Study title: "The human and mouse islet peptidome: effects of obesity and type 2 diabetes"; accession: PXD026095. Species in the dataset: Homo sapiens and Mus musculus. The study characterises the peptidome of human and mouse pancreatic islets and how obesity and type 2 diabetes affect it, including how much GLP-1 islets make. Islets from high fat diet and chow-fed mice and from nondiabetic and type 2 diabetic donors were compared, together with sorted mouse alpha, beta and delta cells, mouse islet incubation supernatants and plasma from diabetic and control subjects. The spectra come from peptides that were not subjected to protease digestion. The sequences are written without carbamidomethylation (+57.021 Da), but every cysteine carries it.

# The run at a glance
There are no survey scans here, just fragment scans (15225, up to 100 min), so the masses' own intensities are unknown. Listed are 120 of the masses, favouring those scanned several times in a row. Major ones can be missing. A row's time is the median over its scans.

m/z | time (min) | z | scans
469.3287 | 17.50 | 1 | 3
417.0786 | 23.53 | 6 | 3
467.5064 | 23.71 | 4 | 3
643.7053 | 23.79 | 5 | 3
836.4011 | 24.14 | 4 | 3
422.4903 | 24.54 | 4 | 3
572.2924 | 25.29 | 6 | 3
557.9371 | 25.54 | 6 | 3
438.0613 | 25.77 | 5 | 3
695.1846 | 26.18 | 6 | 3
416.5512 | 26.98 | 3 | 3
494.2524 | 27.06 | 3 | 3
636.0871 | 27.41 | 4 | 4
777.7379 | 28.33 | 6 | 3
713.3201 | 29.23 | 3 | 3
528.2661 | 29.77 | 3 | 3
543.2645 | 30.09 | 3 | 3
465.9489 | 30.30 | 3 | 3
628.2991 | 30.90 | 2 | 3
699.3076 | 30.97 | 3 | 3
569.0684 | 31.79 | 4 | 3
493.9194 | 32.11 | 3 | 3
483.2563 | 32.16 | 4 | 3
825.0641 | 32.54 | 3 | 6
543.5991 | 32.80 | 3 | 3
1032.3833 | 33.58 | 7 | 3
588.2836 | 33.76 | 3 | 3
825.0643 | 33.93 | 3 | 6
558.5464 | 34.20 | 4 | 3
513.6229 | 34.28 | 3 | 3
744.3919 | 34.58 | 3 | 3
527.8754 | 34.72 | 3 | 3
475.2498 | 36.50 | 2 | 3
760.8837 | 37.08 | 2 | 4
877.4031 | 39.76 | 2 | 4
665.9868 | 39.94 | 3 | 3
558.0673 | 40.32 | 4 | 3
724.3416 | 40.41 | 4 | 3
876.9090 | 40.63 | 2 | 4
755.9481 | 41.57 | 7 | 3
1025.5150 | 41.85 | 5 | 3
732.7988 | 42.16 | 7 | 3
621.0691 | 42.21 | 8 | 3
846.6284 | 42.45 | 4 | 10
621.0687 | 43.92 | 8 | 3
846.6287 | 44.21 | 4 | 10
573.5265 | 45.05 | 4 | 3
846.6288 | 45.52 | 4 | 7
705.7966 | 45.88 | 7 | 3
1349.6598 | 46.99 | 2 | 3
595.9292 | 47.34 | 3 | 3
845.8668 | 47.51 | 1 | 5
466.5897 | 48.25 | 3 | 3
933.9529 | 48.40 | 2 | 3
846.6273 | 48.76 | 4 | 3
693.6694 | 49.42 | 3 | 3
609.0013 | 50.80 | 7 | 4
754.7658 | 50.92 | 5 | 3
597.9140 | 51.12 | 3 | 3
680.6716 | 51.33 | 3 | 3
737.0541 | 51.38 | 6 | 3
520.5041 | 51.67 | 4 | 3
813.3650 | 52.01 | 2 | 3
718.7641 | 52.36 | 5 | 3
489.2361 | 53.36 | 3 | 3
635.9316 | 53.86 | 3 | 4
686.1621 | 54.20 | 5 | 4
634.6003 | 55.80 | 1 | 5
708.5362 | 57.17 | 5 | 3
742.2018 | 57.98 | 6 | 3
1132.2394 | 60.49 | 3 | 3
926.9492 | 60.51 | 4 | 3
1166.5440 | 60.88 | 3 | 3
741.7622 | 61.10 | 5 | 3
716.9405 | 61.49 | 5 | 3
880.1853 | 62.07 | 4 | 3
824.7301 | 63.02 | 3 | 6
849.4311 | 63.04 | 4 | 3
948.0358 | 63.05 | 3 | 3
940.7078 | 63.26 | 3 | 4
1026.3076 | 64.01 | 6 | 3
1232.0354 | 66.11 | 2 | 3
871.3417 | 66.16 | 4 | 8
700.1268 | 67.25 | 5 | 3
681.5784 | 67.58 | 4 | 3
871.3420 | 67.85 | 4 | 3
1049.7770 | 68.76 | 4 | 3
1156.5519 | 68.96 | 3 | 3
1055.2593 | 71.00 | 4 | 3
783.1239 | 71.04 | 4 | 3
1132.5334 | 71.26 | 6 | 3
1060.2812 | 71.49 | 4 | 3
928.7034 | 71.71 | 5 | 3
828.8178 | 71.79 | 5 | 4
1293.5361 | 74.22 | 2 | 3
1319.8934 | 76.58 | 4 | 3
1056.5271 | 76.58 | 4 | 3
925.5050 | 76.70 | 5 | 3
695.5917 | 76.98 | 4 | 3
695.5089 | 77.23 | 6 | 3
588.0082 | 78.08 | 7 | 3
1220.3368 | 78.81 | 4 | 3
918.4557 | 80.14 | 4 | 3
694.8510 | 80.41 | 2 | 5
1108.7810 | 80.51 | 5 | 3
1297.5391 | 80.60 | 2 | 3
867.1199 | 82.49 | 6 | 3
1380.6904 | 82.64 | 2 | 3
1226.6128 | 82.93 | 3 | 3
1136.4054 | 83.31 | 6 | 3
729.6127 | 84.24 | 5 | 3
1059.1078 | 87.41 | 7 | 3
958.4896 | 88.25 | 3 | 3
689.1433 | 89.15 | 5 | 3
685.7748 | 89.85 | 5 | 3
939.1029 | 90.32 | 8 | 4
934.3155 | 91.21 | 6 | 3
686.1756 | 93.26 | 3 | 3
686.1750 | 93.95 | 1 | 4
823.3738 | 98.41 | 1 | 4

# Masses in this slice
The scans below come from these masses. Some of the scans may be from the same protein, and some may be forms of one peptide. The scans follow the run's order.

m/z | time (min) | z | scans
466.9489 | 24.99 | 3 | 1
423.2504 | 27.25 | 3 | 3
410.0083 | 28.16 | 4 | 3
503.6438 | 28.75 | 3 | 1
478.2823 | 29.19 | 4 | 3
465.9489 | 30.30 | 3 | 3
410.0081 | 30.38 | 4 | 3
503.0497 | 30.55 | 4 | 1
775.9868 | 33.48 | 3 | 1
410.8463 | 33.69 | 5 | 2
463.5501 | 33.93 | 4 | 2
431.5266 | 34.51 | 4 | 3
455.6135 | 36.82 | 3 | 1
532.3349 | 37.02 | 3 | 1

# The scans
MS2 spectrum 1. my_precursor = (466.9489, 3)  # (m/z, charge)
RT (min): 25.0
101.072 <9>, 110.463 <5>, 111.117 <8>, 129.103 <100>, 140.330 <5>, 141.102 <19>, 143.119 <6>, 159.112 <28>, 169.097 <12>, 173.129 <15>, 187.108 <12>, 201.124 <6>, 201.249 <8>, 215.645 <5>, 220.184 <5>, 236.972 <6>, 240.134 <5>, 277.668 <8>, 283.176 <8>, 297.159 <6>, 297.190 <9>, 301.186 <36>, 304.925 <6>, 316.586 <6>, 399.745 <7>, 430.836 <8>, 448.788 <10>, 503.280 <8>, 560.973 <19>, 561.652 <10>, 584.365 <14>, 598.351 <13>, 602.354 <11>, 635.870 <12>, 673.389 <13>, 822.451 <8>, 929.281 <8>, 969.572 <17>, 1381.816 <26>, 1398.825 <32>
First choice: KTVTPAKAVTTPGK, very strong, 99%
From: Nucleolin (NCL, P19338, Homo sapiens)
Interpreted peaks: 129.10 (y_1-H2O); 187.11 (y_2-NH3); 283.18 (y_3-H2O); 297.19 (internal PAK); 301.19 (y_3); 448.79 (b_9^2); 503.28 (y_5); 598.35 (b_6); 602.35 (y_6); 635.87 (y_13^2); 673.39 (y_7); 969.57 (y_10); 1398.83 (p)

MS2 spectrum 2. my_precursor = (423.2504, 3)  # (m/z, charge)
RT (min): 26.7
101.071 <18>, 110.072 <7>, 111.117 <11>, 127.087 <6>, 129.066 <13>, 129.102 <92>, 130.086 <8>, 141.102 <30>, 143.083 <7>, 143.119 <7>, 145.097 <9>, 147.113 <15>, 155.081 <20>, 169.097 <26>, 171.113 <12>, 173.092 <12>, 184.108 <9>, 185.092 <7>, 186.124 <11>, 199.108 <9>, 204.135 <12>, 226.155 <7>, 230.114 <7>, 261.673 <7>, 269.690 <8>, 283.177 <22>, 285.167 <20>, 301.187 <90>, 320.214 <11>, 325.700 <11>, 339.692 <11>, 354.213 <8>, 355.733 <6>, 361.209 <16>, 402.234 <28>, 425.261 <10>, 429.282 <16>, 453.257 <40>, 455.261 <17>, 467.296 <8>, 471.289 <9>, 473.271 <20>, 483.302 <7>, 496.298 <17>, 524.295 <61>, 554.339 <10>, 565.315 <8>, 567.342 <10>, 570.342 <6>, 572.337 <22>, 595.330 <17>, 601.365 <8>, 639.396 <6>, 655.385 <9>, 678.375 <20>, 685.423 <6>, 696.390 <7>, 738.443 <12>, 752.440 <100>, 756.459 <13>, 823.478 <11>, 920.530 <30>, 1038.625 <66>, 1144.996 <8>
First choice: GATPGKALVATPGK, very strong, 99%
From: Nucleolin (NCL, P19338, Homo sapiens)
Interpreted peaks: 101.07 (a_2); 129.07 (b_2); 129.10 (y_1-H2O); 130.09 (y_1-NH3); 147.11 (y_1); 186.12 (y_2-H2O); 204.14 (y_2); 230.11 (b_3); 283.18 (y_3-H2O); 301.19 (y_3); 354.21 (internal PGKA); 402.23 (y_4); 455.26 (y_5-H2O); 467.30 (internal PGKAL); 471.29 (y_10^2); 473.27 (y_5); 524.30 (b_12-NH3^2); 565.32 (b_7-H2O); 570.34 (y_12^2); 572.34 (y_6); 685.42 (y_7); 738.44 (y_8-H2O); 756.46 (y_8); 1038.63 (y_11)
Likely co-fragmented peptide: RGAPAAATAPAPTAHKAK, 4+, precursor 422.49. Ions: 285.17 (b_3); 453.26 (b_5); 483.30 (y_4); 554.34 (y_5); 595.33 (b_7); 655.39 (y_6); 752.44 (y_7); 823.48 (y_8); 920.53 (y_9)

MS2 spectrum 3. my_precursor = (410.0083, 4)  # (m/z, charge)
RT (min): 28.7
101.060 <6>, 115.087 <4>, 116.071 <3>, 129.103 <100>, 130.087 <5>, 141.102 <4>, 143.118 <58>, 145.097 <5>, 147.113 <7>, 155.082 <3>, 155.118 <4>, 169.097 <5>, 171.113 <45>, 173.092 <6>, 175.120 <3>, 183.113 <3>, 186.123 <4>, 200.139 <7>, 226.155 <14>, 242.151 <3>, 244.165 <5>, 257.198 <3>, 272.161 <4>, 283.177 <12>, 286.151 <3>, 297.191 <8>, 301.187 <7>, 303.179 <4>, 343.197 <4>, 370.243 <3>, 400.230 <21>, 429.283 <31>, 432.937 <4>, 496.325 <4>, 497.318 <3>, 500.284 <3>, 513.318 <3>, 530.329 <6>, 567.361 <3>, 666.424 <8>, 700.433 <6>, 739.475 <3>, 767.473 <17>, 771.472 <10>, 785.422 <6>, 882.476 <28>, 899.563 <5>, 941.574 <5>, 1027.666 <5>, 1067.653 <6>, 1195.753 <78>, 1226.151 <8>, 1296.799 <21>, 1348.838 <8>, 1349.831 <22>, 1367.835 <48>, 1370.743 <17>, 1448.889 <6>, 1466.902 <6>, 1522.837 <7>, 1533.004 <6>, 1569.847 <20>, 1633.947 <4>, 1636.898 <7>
First choice: VAVATPAKKAAVTPGKK, very strong, 99%
From: Nucleolin (NCL, P19338, Homo sapiens)
Interpreted peaks: 129.10 (y_1-H2O); 130.09 (y_1-NH3); 141.10 (internal PA-CO); 143.12 (a_2); 145.10 (internal AT-CO); 147.11 (y_1); 155.08 (internal PG); 169.10 (internal PA); 171.11 (b_2); 173.09 (internal AT); 186.12 (internal GK); 200.14 (internal AK); 242.15 (internal AVA); 257.20 (y_2-H2O); 272.16 (internal VAT); 283.18 (internal PGK); 297.19 (internal PAK); 343.20 (internal AVAT); 370.24 (internal KAAV); 429.28 (y_4); 432.94 (y_13^3); 496.33 (internal PAKKA); 513.32 (y_16^3); 530.33 (y_5); 567.36 (internal PAKKAA); 700.43 (y_7); 771.47 (y_8); 899.56 (y_9); 1027.67 (y_10); 1195.75 (y_12); 1296.80 (y_13); 1349.83 (y_14-H2O); 1367.84 (y_14); 1448.89 (y_15-H2O); 1466.90 (y_15)

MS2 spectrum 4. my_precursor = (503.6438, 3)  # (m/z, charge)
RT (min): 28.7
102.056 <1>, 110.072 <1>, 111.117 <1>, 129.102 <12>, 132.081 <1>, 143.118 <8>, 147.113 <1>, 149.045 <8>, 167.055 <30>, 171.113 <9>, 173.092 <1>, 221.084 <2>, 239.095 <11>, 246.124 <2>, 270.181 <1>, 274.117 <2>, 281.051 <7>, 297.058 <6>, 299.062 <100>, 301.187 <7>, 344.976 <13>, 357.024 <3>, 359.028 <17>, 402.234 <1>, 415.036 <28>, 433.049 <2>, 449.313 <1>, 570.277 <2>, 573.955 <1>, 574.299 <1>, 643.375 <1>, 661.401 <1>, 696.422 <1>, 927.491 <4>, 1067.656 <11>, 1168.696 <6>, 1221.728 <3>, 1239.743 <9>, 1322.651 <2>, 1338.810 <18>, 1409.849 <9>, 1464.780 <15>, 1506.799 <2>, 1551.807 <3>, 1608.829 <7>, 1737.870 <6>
Relative to scan 3, the neutral mass is about 128.09 Da lighter. The peaks in common include that scan's b_2 and y_1. Shifted by that mass: scan 3's y_4 to 301.19 (y_3 here), y_5 to 402.23 (y_4 here), y_8 to 643.38 (y_7 here), y_12 to 1067.66 (y_11 here), y_13 to 1168.70 (y_12 here).
First choice: VAVATPAKKAAVTPGK, very strong, 99%
From: Nucleolin (NCL, P19338, Homo sapiens)
Interpreted peaks: 129.10 (y_1-H2O); 143.12 (a_2); 147.11 (y_1); 171.11 (b_2); 270.18 (b_3); 301.19 (y_3); 402.23 (y_4); 643.38 (y_7); 661.40 (y_14-NH3^2); 696.42 (y_15-H2O^2); 1067.66 (y_11); 1168.70 (y_12); 1221.73 (y_13-H2O); 1239.74 (y_13); 1338.81 (y_14); 1409.85 (y_15)

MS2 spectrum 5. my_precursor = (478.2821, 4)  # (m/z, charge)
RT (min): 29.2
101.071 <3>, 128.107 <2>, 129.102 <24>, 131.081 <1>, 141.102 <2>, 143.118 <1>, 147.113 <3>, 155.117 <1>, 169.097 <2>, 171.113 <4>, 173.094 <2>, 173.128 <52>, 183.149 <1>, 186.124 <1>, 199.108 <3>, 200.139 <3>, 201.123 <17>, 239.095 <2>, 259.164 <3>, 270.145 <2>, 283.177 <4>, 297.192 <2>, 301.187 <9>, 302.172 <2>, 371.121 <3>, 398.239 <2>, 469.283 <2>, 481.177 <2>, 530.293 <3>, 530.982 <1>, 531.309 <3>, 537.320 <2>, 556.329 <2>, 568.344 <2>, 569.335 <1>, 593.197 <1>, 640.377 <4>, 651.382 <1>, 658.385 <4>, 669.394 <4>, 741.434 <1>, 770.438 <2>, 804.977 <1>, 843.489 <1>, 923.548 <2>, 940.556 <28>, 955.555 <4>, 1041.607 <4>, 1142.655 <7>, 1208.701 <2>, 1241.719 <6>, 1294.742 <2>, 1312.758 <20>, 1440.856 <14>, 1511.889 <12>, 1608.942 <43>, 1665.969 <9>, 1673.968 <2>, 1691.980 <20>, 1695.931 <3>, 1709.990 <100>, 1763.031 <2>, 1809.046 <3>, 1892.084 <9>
First choice: TVTPAKAVTTPGKKGATPGK, very strong, 99%
From: Nucleolin (NCL, P19338, Homo sapiens)
Interpreted peaks: 129.10 (y_1-H2O); 141.10 (internal PA-CO); 143.12 (internal AV-CO); 147.11 (y_1); 169.10 (internal PA); 171.11 (internal AV); 173.13 (a_2); 186.12 (y_2-H2O); 199.11 (internal TP); 200.14 (internal AK); 201.12 (b_2); 270.15 (internal TPA); 283.18 (y_3-H2O); 297.19 (internal PAK); 301.19 (y_3); 302.17 (b_3); 398.24 (internal TPAK); 530.29 (y_6); 537.32 (b_17^3); 568.34 (internal PAKAVT); 640.38 (y_7-H2O); 651.38 (b_7-H2O); 658.39 (y_7); 669.39 (b_7); 804.98 (y_17^2); 940.56 (y_10); 955.56 (p^2); 1041.61 (y_11); 1142.66 (y_12); 1241.72 (y_13); 1294.74 (y_14-H2O); 1312.76 (y_14); 1440.86 (y_15); 1511.89 (y_16); 1608.94 (y_17); 1691.98 (y_18-H2O); 1709.99 (y_18); 1809.05 (y_19)

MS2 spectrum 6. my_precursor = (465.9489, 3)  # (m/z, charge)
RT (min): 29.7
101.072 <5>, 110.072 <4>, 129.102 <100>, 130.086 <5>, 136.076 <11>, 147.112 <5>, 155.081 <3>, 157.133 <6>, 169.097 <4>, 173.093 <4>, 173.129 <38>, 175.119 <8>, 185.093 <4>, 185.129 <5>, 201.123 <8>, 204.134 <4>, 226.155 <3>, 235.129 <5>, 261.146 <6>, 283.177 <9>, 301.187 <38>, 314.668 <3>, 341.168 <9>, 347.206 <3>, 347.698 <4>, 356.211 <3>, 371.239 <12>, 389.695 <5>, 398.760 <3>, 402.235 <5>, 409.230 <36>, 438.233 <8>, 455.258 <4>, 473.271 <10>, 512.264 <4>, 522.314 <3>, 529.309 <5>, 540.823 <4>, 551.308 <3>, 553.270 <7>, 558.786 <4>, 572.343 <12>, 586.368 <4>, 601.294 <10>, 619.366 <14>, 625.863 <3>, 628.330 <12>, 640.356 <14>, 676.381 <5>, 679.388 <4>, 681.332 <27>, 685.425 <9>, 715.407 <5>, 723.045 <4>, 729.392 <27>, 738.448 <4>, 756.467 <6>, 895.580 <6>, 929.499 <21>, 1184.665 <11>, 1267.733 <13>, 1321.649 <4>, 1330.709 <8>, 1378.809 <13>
Compared with scan 2, the neutral mass is about 128.10 Da heavier. Recurring here: that scan's y_1, y_2, y_3, y_4, y_5, y_6, y_7 and y_8.
First choice: KGATPGKALVATPGK, very strong, 99%
From: Nucleolin (NCL, P19338, Homo sapiens)
Interpreted peaks: 129.10 (y_1-H2O); 130.09 (y_1-NH3); 147.11 (y_1); 169.10 (b_2-NH3); 204.13 (y_2); 283.18 (y_3-H2O); 301.19 (y_3); 347.21 (b_8-H2O^2); 347.70 (b_8-NH3^2); 356.21 (b_8^2); 402.24 (y_4); 438.23 (b_5-NH3); 455.26 (b_5); 473.27 (y_5); 572.34 (y_6); 625.86 (y_14-NH3^2); 685.43 (y_7); 738.45 (y_8-H2O); 756.47 (y_8); 1267.73 (y_14)

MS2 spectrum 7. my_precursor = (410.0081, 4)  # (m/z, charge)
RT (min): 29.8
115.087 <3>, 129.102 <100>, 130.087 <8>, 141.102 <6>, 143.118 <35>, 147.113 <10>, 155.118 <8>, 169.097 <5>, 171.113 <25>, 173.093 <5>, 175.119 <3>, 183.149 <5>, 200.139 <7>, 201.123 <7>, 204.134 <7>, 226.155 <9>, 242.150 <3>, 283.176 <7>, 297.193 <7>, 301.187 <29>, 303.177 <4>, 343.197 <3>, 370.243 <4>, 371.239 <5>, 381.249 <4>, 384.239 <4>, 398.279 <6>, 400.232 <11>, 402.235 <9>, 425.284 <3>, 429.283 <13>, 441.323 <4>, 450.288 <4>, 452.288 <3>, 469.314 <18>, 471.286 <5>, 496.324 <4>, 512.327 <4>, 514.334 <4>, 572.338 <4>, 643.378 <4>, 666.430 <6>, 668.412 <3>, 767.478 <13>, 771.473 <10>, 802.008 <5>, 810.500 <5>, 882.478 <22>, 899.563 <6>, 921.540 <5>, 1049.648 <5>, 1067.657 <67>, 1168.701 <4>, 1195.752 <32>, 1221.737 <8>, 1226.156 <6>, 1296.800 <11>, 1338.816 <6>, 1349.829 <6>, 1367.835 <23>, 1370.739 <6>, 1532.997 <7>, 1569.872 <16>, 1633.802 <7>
Relative to scan 4, the neutral mass is about 128.09 Da heavier. The peaks in common include that scan's y_1, y_3, y_4, y_7, y_11, y_12 and y_14. Moved by the same mass: scan 4's b_3 to 398.28 (b_4 here).
First choice: KVAVATPAKKAAVTPGK, very strong, 99%
From: Nucleolin (NCL, P19338, Homo sapiens)
Interpreted peaks: 129.10 (y_1-H2O); 130.09 (y_1-NH3); 141.10 (b_3-H2O^2); 147.11 (y_1); 204.13 (y_2); 226.16 (b_5-H2O^2); 242.15 (y_5-H2O^2); 283.18 (y_3-H2O); 297.19 (internal PAK); 301.19 (y_3); 343.20 (internal AVAT); 370.24 (internal KAAV); 381.25 (b_4-NH3); 398.28 (b_4); 402.24 (y_4); 425.28 (internal PAKK); 450.29 (y_9^2); 452.29 (b_5-NH3); 469.31 (b_5); 496.32 (internal PAKKA); 572.34 (y_6); 643.38 (y_7); 771.47 (y_8); 899.56 (y_9); 1049.65 (y_11-H2O); 1067.66 (y_11); 1168.70 (y_12); 1221.74 (y_13-H2O); 1338.82 (y_14)

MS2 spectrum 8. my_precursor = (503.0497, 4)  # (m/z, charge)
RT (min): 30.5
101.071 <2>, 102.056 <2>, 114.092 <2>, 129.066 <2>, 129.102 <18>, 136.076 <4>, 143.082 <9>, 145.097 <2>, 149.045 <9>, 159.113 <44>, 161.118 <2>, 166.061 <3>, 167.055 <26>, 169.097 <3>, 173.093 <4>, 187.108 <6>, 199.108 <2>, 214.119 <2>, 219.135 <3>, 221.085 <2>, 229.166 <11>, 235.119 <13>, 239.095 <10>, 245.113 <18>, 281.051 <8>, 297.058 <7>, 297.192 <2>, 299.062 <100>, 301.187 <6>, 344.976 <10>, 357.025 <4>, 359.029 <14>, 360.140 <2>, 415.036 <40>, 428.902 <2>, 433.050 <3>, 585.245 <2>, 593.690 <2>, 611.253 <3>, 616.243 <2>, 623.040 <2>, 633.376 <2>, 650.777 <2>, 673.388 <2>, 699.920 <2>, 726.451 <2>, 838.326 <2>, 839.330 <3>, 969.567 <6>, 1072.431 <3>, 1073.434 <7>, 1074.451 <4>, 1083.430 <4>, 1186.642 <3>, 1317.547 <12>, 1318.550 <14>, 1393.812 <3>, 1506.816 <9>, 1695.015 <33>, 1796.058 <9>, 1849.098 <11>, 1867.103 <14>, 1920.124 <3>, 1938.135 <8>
Compared with scan 1, this peptide measures about 610.34 Da heavier. Recurring here: that scan's y_3, y_7 and y_10.
First choice: AAATPAKKTVTPAKAVTTPGK, strong, 90%
From: Nucleolin (NCL, P19338, Homo sapiens)
Interpreted peaks: 129.10 (y_1-H2O); 143.08 (b_2); 187.11 (y_2-NH3); 214.12 (b_3); 297.19 (internal PAK); 301.19 (y_3); 623.04 (y_19^3); 673.39 (y_7); 699.92 (y_14^2); 969.57 (y_10); 1695.02 (y_17); 1796.06 (y_18); 1849.10 (y_19-H2O); 1867.10 (y_19); 1920.12 (y_20-H2O); 1938.14 (y_20)

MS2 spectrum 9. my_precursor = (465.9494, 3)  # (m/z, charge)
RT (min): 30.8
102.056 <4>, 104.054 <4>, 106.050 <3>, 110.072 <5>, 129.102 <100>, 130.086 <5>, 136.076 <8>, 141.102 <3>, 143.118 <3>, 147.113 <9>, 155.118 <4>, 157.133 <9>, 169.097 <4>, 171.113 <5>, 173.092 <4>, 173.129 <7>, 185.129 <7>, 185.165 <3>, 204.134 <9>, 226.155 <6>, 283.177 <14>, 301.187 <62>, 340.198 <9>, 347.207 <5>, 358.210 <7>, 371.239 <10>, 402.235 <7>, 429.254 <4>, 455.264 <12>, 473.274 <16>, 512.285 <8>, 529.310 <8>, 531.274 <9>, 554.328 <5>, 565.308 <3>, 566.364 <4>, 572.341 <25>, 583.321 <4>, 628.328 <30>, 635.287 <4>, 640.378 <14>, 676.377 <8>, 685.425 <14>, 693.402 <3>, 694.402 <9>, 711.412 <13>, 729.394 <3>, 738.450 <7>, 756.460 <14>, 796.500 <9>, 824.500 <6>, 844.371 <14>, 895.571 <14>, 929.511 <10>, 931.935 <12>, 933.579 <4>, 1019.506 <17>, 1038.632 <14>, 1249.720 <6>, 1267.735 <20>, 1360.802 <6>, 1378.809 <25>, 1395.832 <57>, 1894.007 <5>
The same precursor as scan 6. Recurring here: scan 6's y_2, y_3, y_4, y_5, y_6, y_7, y_8 and y_14.
First choice: KGATPGKALVATPGK, very strong, 99%
From: Nucleolin (NCL, P19338, Homo sapiens)
Interpreted peaks: 129.10 (y_1-H2O); 130.09 (y_1-NH3); 143.12 (internal VA-CO); 147.11 (y_1); 157.13 (internal AL-CO); 169.10 (b_2-NH3); 171.11 (internal VA); 173.09 (internal AT); 185.13 (internal AL); 204.13 (y_2); 283.18 (y_3-H2O); 301.19 (y_3); 340.20 (b_4-H2O); 347.21 (b_8-H2O^2); 358.21 (b_4); 402.24 (y_4); 455.26 (b_5); 473.27 (y_5); 512.29 (b_6); 554.33 (y_6-H2O); 566.36 (internal PGKALV); 572.34 (y_6); 640.38 (b_7); 685.43 (y_7); 693.40 (b_8-H2O); 711.41 (b_8); 738.45 (y_8-H2O); 756.46 (y_8); 796.50 (a_9); 824.50 (b_9); 1038.63 (y_11); 1249.72 (b_14); 1267.74 (y_14); 1395.83 (p)

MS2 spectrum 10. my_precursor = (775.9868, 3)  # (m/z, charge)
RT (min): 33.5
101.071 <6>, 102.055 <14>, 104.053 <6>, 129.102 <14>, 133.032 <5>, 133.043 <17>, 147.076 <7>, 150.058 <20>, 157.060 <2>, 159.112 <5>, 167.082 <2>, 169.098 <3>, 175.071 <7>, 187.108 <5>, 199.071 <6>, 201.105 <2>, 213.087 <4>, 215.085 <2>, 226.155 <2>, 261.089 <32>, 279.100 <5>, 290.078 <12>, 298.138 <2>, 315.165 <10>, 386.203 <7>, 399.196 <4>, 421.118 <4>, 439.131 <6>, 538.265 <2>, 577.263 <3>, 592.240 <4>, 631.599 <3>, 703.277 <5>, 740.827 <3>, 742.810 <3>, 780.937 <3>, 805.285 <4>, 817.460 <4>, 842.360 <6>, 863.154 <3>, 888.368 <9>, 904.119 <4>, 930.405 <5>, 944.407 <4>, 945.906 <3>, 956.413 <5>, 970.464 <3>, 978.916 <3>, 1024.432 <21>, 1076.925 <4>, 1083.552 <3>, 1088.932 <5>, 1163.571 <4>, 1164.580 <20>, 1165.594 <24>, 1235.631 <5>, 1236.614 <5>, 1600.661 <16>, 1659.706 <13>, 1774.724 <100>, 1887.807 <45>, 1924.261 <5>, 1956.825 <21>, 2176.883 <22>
First choice: SSGGEEEEKPRGEASEDLCEM, strong, 90%
From: Cell cycle and apoptosis regulator protein 2 (CCAR2, Q8N163, Homo sapiens)
Interpreted peaks: 102.06 (E immonium); 104.05 (M immonium); 133.04 (C(cam) immonium); 147.08 (a_2); 150.06 (y_1); 157.06 (b_2-H2O); 175.07 (b_2); 226.16 (internal KP); 261.09 (y_2-H2O); 279.10 (y_2); 290.08 (internal CE); 421.12 (y_3-H2O); 439.13 (y_3); 805.29 (b_8); 944.41 (b_18^2); 945.91 (y_16-H2O^2); 1024.43 (b_19^2); 1088.93 (b_20^2); 1659.71 (b_16); 1774.72 (b_17); 1887.81 (b_18); 2176.88 (b_20)

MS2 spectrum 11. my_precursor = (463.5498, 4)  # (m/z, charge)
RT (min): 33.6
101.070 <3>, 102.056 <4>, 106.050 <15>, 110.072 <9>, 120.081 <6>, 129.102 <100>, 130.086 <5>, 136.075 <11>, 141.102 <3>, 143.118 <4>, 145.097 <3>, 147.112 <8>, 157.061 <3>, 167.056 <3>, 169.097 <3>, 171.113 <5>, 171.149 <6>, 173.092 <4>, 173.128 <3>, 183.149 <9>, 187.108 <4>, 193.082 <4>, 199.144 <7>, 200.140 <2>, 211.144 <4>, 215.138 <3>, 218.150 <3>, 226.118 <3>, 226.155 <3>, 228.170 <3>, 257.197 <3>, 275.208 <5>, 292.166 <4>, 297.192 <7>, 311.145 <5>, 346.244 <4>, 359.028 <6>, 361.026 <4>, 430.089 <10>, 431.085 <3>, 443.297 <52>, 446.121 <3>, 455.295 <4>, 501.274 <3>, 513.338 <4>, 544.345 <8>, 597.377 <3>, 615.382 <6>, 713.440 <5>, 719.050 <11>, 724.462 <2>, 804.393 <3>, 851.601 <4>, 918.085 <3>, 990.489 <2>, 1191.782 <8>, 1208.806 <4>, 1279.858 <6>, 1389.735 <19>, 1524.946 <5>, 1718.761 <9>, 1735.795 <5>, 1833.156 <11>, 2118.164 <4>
First choice: KVVVSPTKKVAVATPAKK, very strong, 99%
From: Nucleolin (NCL, P19338, Homo sapiens)
Interpreted peaks: 129.10 (y_1-H2O); 130.09 (y_1-NH3); 147.11 (y_1); 211.14 (b_2-NH3); 228.17 (b_2); 257.20 (y_2-H2O); 275.21 (y_2); 297.19 (internal PAK); 346.24 (y_3); 443.30 (y_4); 455.30 (internal PTKK); 513.34 (b_5); 544.35 (y_5); 615.38 (y_6); 713.44 (y_14^2); 1524.95 (y_15)

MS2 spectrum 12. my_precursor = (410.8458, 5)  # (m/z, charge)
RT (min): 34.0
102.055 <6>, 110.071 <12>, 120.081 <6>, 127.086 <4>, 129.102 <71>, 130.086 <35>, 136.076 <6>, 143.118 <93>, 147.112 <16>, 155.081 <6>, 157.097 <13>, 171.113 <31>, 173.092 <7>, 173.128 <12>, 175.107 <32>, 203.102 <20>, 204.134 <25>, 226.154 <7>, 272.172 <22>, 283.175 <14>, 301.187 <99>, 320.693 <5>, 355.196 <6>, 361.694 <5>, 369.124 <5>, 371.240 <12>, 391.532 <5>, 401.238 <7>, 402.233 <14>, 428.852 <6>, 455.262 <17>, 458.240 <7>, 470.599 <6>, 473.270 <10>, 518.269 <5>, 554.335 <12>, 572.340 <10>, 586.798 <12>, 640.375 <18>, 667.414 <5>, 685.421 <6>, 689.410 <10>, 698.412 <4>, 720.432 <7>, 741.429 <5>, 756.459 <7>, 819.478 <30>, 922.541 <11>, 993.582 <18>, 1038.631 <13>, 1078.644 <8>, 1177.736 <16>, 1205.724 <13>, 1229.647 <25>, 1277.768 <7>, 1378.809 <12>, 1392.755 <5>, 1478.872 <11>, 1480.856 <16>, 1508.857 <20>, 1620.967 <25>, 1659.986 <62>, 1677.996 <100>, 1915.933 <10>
Relative to scan 9, the neutral mass is about 654.37 Da heavier. The peaks in common include that scan's y_2, y_3, y_4, y_5, y_6, y_7, y_8 and y_11. Moved by the same mass: scan 9's b_9 to 1478.87 (b_16 here).
First choice: AVTTPGKKGATPGKALVATPGK, very strong, 99%
From: Nucleolin (NCL, P19338, Homo sapiens)
Interpreted peaks: 127.09 (internal PG-CO); 129.10 (y_1-H2O); 130.09 (y_1-NH3); 143.12 (a_2); 147.11 (y_1); 155.08 (internal PG); 171.11 (b_2); 173.09 (internal AT); 175.11 (internal TT-CO); 203.10 (internal TT); 204.13 (y_2); 283.18 (y_3-H2O); 301.19 (y_3); 355.20 (b_4-H2O); 371.24 (internal GKKG); 402.23 (y_4); 455.26 (y_5-H2O); 473.27 (y_5); 554.34 (y_6-H2O); 572.34 (y_6); 667.41 (y_7-H2O); 685.42 (y_7); 689.41 (y_15-H2O^2); 698.41 (y_15^2); 756.46 (y_8); 1038.63 (y_11); 1378.81 (y_15-NH3); 1478.87 (b_16); 1659.99 (y_18-H2O); 1678.00 (y_18)

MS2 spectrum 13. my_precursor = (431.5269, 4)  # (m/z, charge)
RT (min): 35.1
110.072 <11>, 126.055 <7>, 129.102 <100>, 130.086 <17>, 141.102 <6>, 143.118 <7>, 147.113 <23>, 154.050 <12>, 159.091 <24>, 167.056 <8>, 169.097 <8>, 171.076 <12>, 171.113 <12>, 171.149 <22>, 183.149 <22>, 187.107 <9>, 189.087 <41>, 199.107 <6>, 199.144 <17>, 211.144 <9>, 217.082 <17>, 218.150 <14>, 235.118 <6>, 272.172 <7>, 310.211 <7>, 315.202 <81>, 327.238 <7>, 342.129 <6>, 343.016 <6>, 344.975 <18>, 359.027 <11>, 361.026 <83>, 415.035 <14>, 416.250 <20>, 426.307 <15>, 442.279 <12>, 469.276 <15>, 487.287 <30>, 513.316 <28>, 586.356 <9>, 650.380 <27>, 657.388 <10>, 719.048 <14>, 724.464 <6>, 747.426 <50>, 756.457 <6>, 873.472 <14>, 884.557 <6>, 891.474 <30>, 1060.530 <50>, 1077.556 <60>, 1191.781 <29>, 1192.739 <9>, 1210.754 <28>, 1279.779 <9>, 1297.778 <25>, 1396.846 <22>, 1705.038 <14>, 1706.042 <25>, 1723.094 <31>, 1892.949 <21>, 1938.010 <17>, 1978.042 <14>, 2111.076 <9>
Compared with scan 11, the neutral mass is about 128.09 Da lighter. Recurring here: that scan's y_1. Shifted by that mass: that scan's y_3 to 218.15 (y_2 here), y_4 to 315.20 (y_3 here), y_5 to 416.25 (y_4 here), y_6 to 487.29 (y_5 here), y_15 to 1396.85 (y_14 here).
First choice: KVVVSPTKKVAVATPAK, very strong, 99%
From: Nucleolin (NCL, P19338, Homo sapiens)
Interpreted peaks: 129.10 (y_1-H2O); 130.09 (y_1-NH3); 147.11 (y_1); 211.14 (b_2-NH3); 218.15 (y_2); 310.21 (b_3-NH3); 315.20 (y_3); 327.24 (b_3); 416.25 (y_4); 426.31 (b_4); 469.28 (y_5-H2O); 487.29 (y_5); 586.36 (y_6); 657.39 (y_7); 756.46 (y_8); 884.56 (y_9); 1192.74 (y_12-H2O); 1210.75 (y_12); 1279.78 (y_13-H2O); 1297.78 (y_13); 1396.85 (y_14)

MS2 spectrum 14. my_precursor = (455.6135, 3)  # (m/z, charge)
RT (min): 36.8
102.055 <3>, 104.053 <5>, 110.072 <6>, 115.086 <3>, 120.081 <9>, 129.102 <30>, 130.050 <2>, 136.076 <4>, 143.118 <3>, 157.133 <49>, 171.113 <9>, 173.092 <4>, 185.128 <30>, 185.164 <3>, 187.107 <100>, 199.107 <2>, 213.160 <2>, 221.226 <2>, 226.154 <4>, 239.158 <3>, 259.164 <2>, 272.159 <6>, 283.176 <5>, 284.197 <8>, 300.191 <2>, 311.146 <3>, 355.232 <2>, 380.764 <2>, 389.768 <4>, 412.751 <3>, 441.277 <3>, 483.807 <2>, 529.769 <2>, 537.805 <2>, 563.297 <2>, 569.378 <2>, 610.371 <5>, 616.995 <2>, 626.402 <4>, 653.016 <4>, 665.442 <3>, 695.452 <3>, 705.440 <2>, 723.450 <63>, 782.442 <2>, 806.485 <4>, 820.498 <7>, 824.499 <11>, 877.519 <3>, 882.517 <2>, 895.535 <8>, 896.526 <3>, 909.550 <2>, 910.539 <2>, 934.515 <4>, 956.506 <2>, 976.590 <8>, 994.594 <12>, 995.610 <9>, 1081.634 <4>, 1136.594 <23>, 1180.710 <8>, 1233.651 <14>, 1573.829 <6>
First choice: ALVATPGKKGAAIPA, strong, 95%
From: Nucleolin (NCL, P19338, Homo sapiens)
Interpreted peaks: 143.12 (internal VA-CO); 157.13 (a_2); 171.11 (internal VA); 173.09 (internal AT); 185.13 (b_2); 185.16 (internal LV-CO); 187.11 (y_2); 199.11 (internal TP); 213.16 (internal LV); 272.16 (internal VAT); 283.18 (internal PGK); 284.20 (b_3); 300.19 (y_3); 355.23 (b_4); 909.55 (y_10); 976.59 (b_11-H2O); 994.59 (b_11); 1081.63 (y_12); 1180.71 (y_13)

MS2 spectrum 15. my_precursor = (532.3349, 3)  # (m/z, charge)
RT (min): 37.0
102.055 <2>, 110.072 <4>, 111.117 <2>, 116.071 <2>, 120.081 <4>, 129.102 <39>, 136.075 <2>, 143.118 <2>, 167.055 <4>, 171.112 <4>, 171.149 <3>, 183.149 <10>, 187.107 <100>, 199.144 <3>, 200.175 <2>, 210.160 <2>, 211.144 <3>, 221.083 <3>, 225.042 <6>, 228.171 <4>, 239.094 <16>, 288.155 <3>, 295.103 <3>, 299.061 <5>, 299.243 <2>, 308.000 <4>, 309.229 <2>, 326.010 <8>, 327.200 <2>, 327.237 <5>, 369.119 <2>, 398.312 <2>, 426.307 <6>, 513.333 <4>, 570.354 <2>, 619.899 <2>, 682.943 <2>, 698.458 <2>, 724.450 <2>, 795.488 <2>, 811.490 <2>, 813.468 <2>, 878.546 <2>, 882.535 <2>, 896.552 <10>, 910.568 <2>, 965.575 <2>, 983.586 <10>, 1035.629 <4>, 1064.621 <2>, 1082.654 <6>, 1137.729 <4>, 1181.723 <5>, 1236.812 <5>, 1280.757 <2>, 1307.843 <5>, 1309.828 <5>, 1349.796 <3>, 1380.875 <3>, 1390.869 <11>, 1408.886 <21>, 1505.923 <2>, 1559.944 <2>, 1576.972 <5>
Relative to scan 13, the neutral mass is about 128.10 Da lighter. Shared peaks include that scan's b_3 and b_4. Shifted by that mass: scan 13's y_3 to 187.11 (y_2 here), y_4 to 288.16 (y_3 here), y_12 to 1082.65 (y_11 here).
First choice: KVVVSPTKKVAVATPA, very strong, 99%
From: Nucleolin (NCL, P19338, Homo sapiens)
Interpreted peaks: 143.12 (internal VA-CO); 171.11 (internal VA); 171.15 (internal VV-CO); 187.11 (y_2); 199.14 (internal VV); 200.18 (a_2); 210.16 (b_2-H2O); 211.14 (b_2-NH3); 228.17 (b_2); 288.16 (y_3); 299.24 (a_3); 309.23 (b_3-H2O); 327.20 (internal PTK); 327.24 (b_3); 398.31 (a_4); 426.31 (b_4); 513.33 (b_5); 1082.65 (y_11); 1137.73 (b_11); 1236.81 (b_12); 1307.84 (b_13); 1349.80 (y_14-H2O); 1390.87 (b_14-H2O); 1408.89 (b_14); 1505.92 (b_15)

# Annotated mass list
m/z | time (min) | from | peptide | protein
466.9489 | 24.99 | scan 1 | KTVTPAKAVTTPGK | NCL
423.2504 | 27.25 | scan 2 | GATPGKALVATPGK | NCL
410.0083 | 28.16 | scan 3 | VAVATPAKKAAVTPGKK | NCL
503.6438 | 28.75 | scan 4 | VAVATPAKKAAVTPGK | NCL
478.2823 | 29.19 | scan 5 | TVTPAKAVTTPGKKGATPGK | NCL
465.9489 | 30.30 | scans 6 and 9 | KGATPGKALVATPGK | NCL
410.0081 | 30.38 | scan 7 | KVAVATPAKKAAVTPGK | NCL
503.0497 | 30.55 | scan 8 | AAATPAKKTVTPAKAVTTPGK | NCL
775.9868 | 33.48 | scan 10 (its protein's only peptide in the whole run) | SSGGEEEEKPRGEASEDLCEM | CCAR2 (rests on one peptide)
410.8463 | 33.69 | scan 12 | AVTTPGKKGATPGKALVATPGK | NCL
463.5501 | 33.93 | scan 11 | KVVVSPTKKVAVATPAKK | NCL
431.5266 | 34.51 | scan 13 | KVVVSPTKKVAVATPAK | NCL
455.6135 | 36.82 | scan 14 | ALVATPGKKGAAIPA | NCL
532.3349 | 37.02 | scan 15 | KVVVSPTKKVAVATPA | NCL

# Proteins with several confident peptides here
- Scans 1, 2, 3, 4, 5, 6, 7, 8, 9, 11, 12, 13, 14 and 15: 13 peptides of Nucleolin (NCL, P19338, Homo sapiens). These scans cover residues 63-131 of its 710 residues.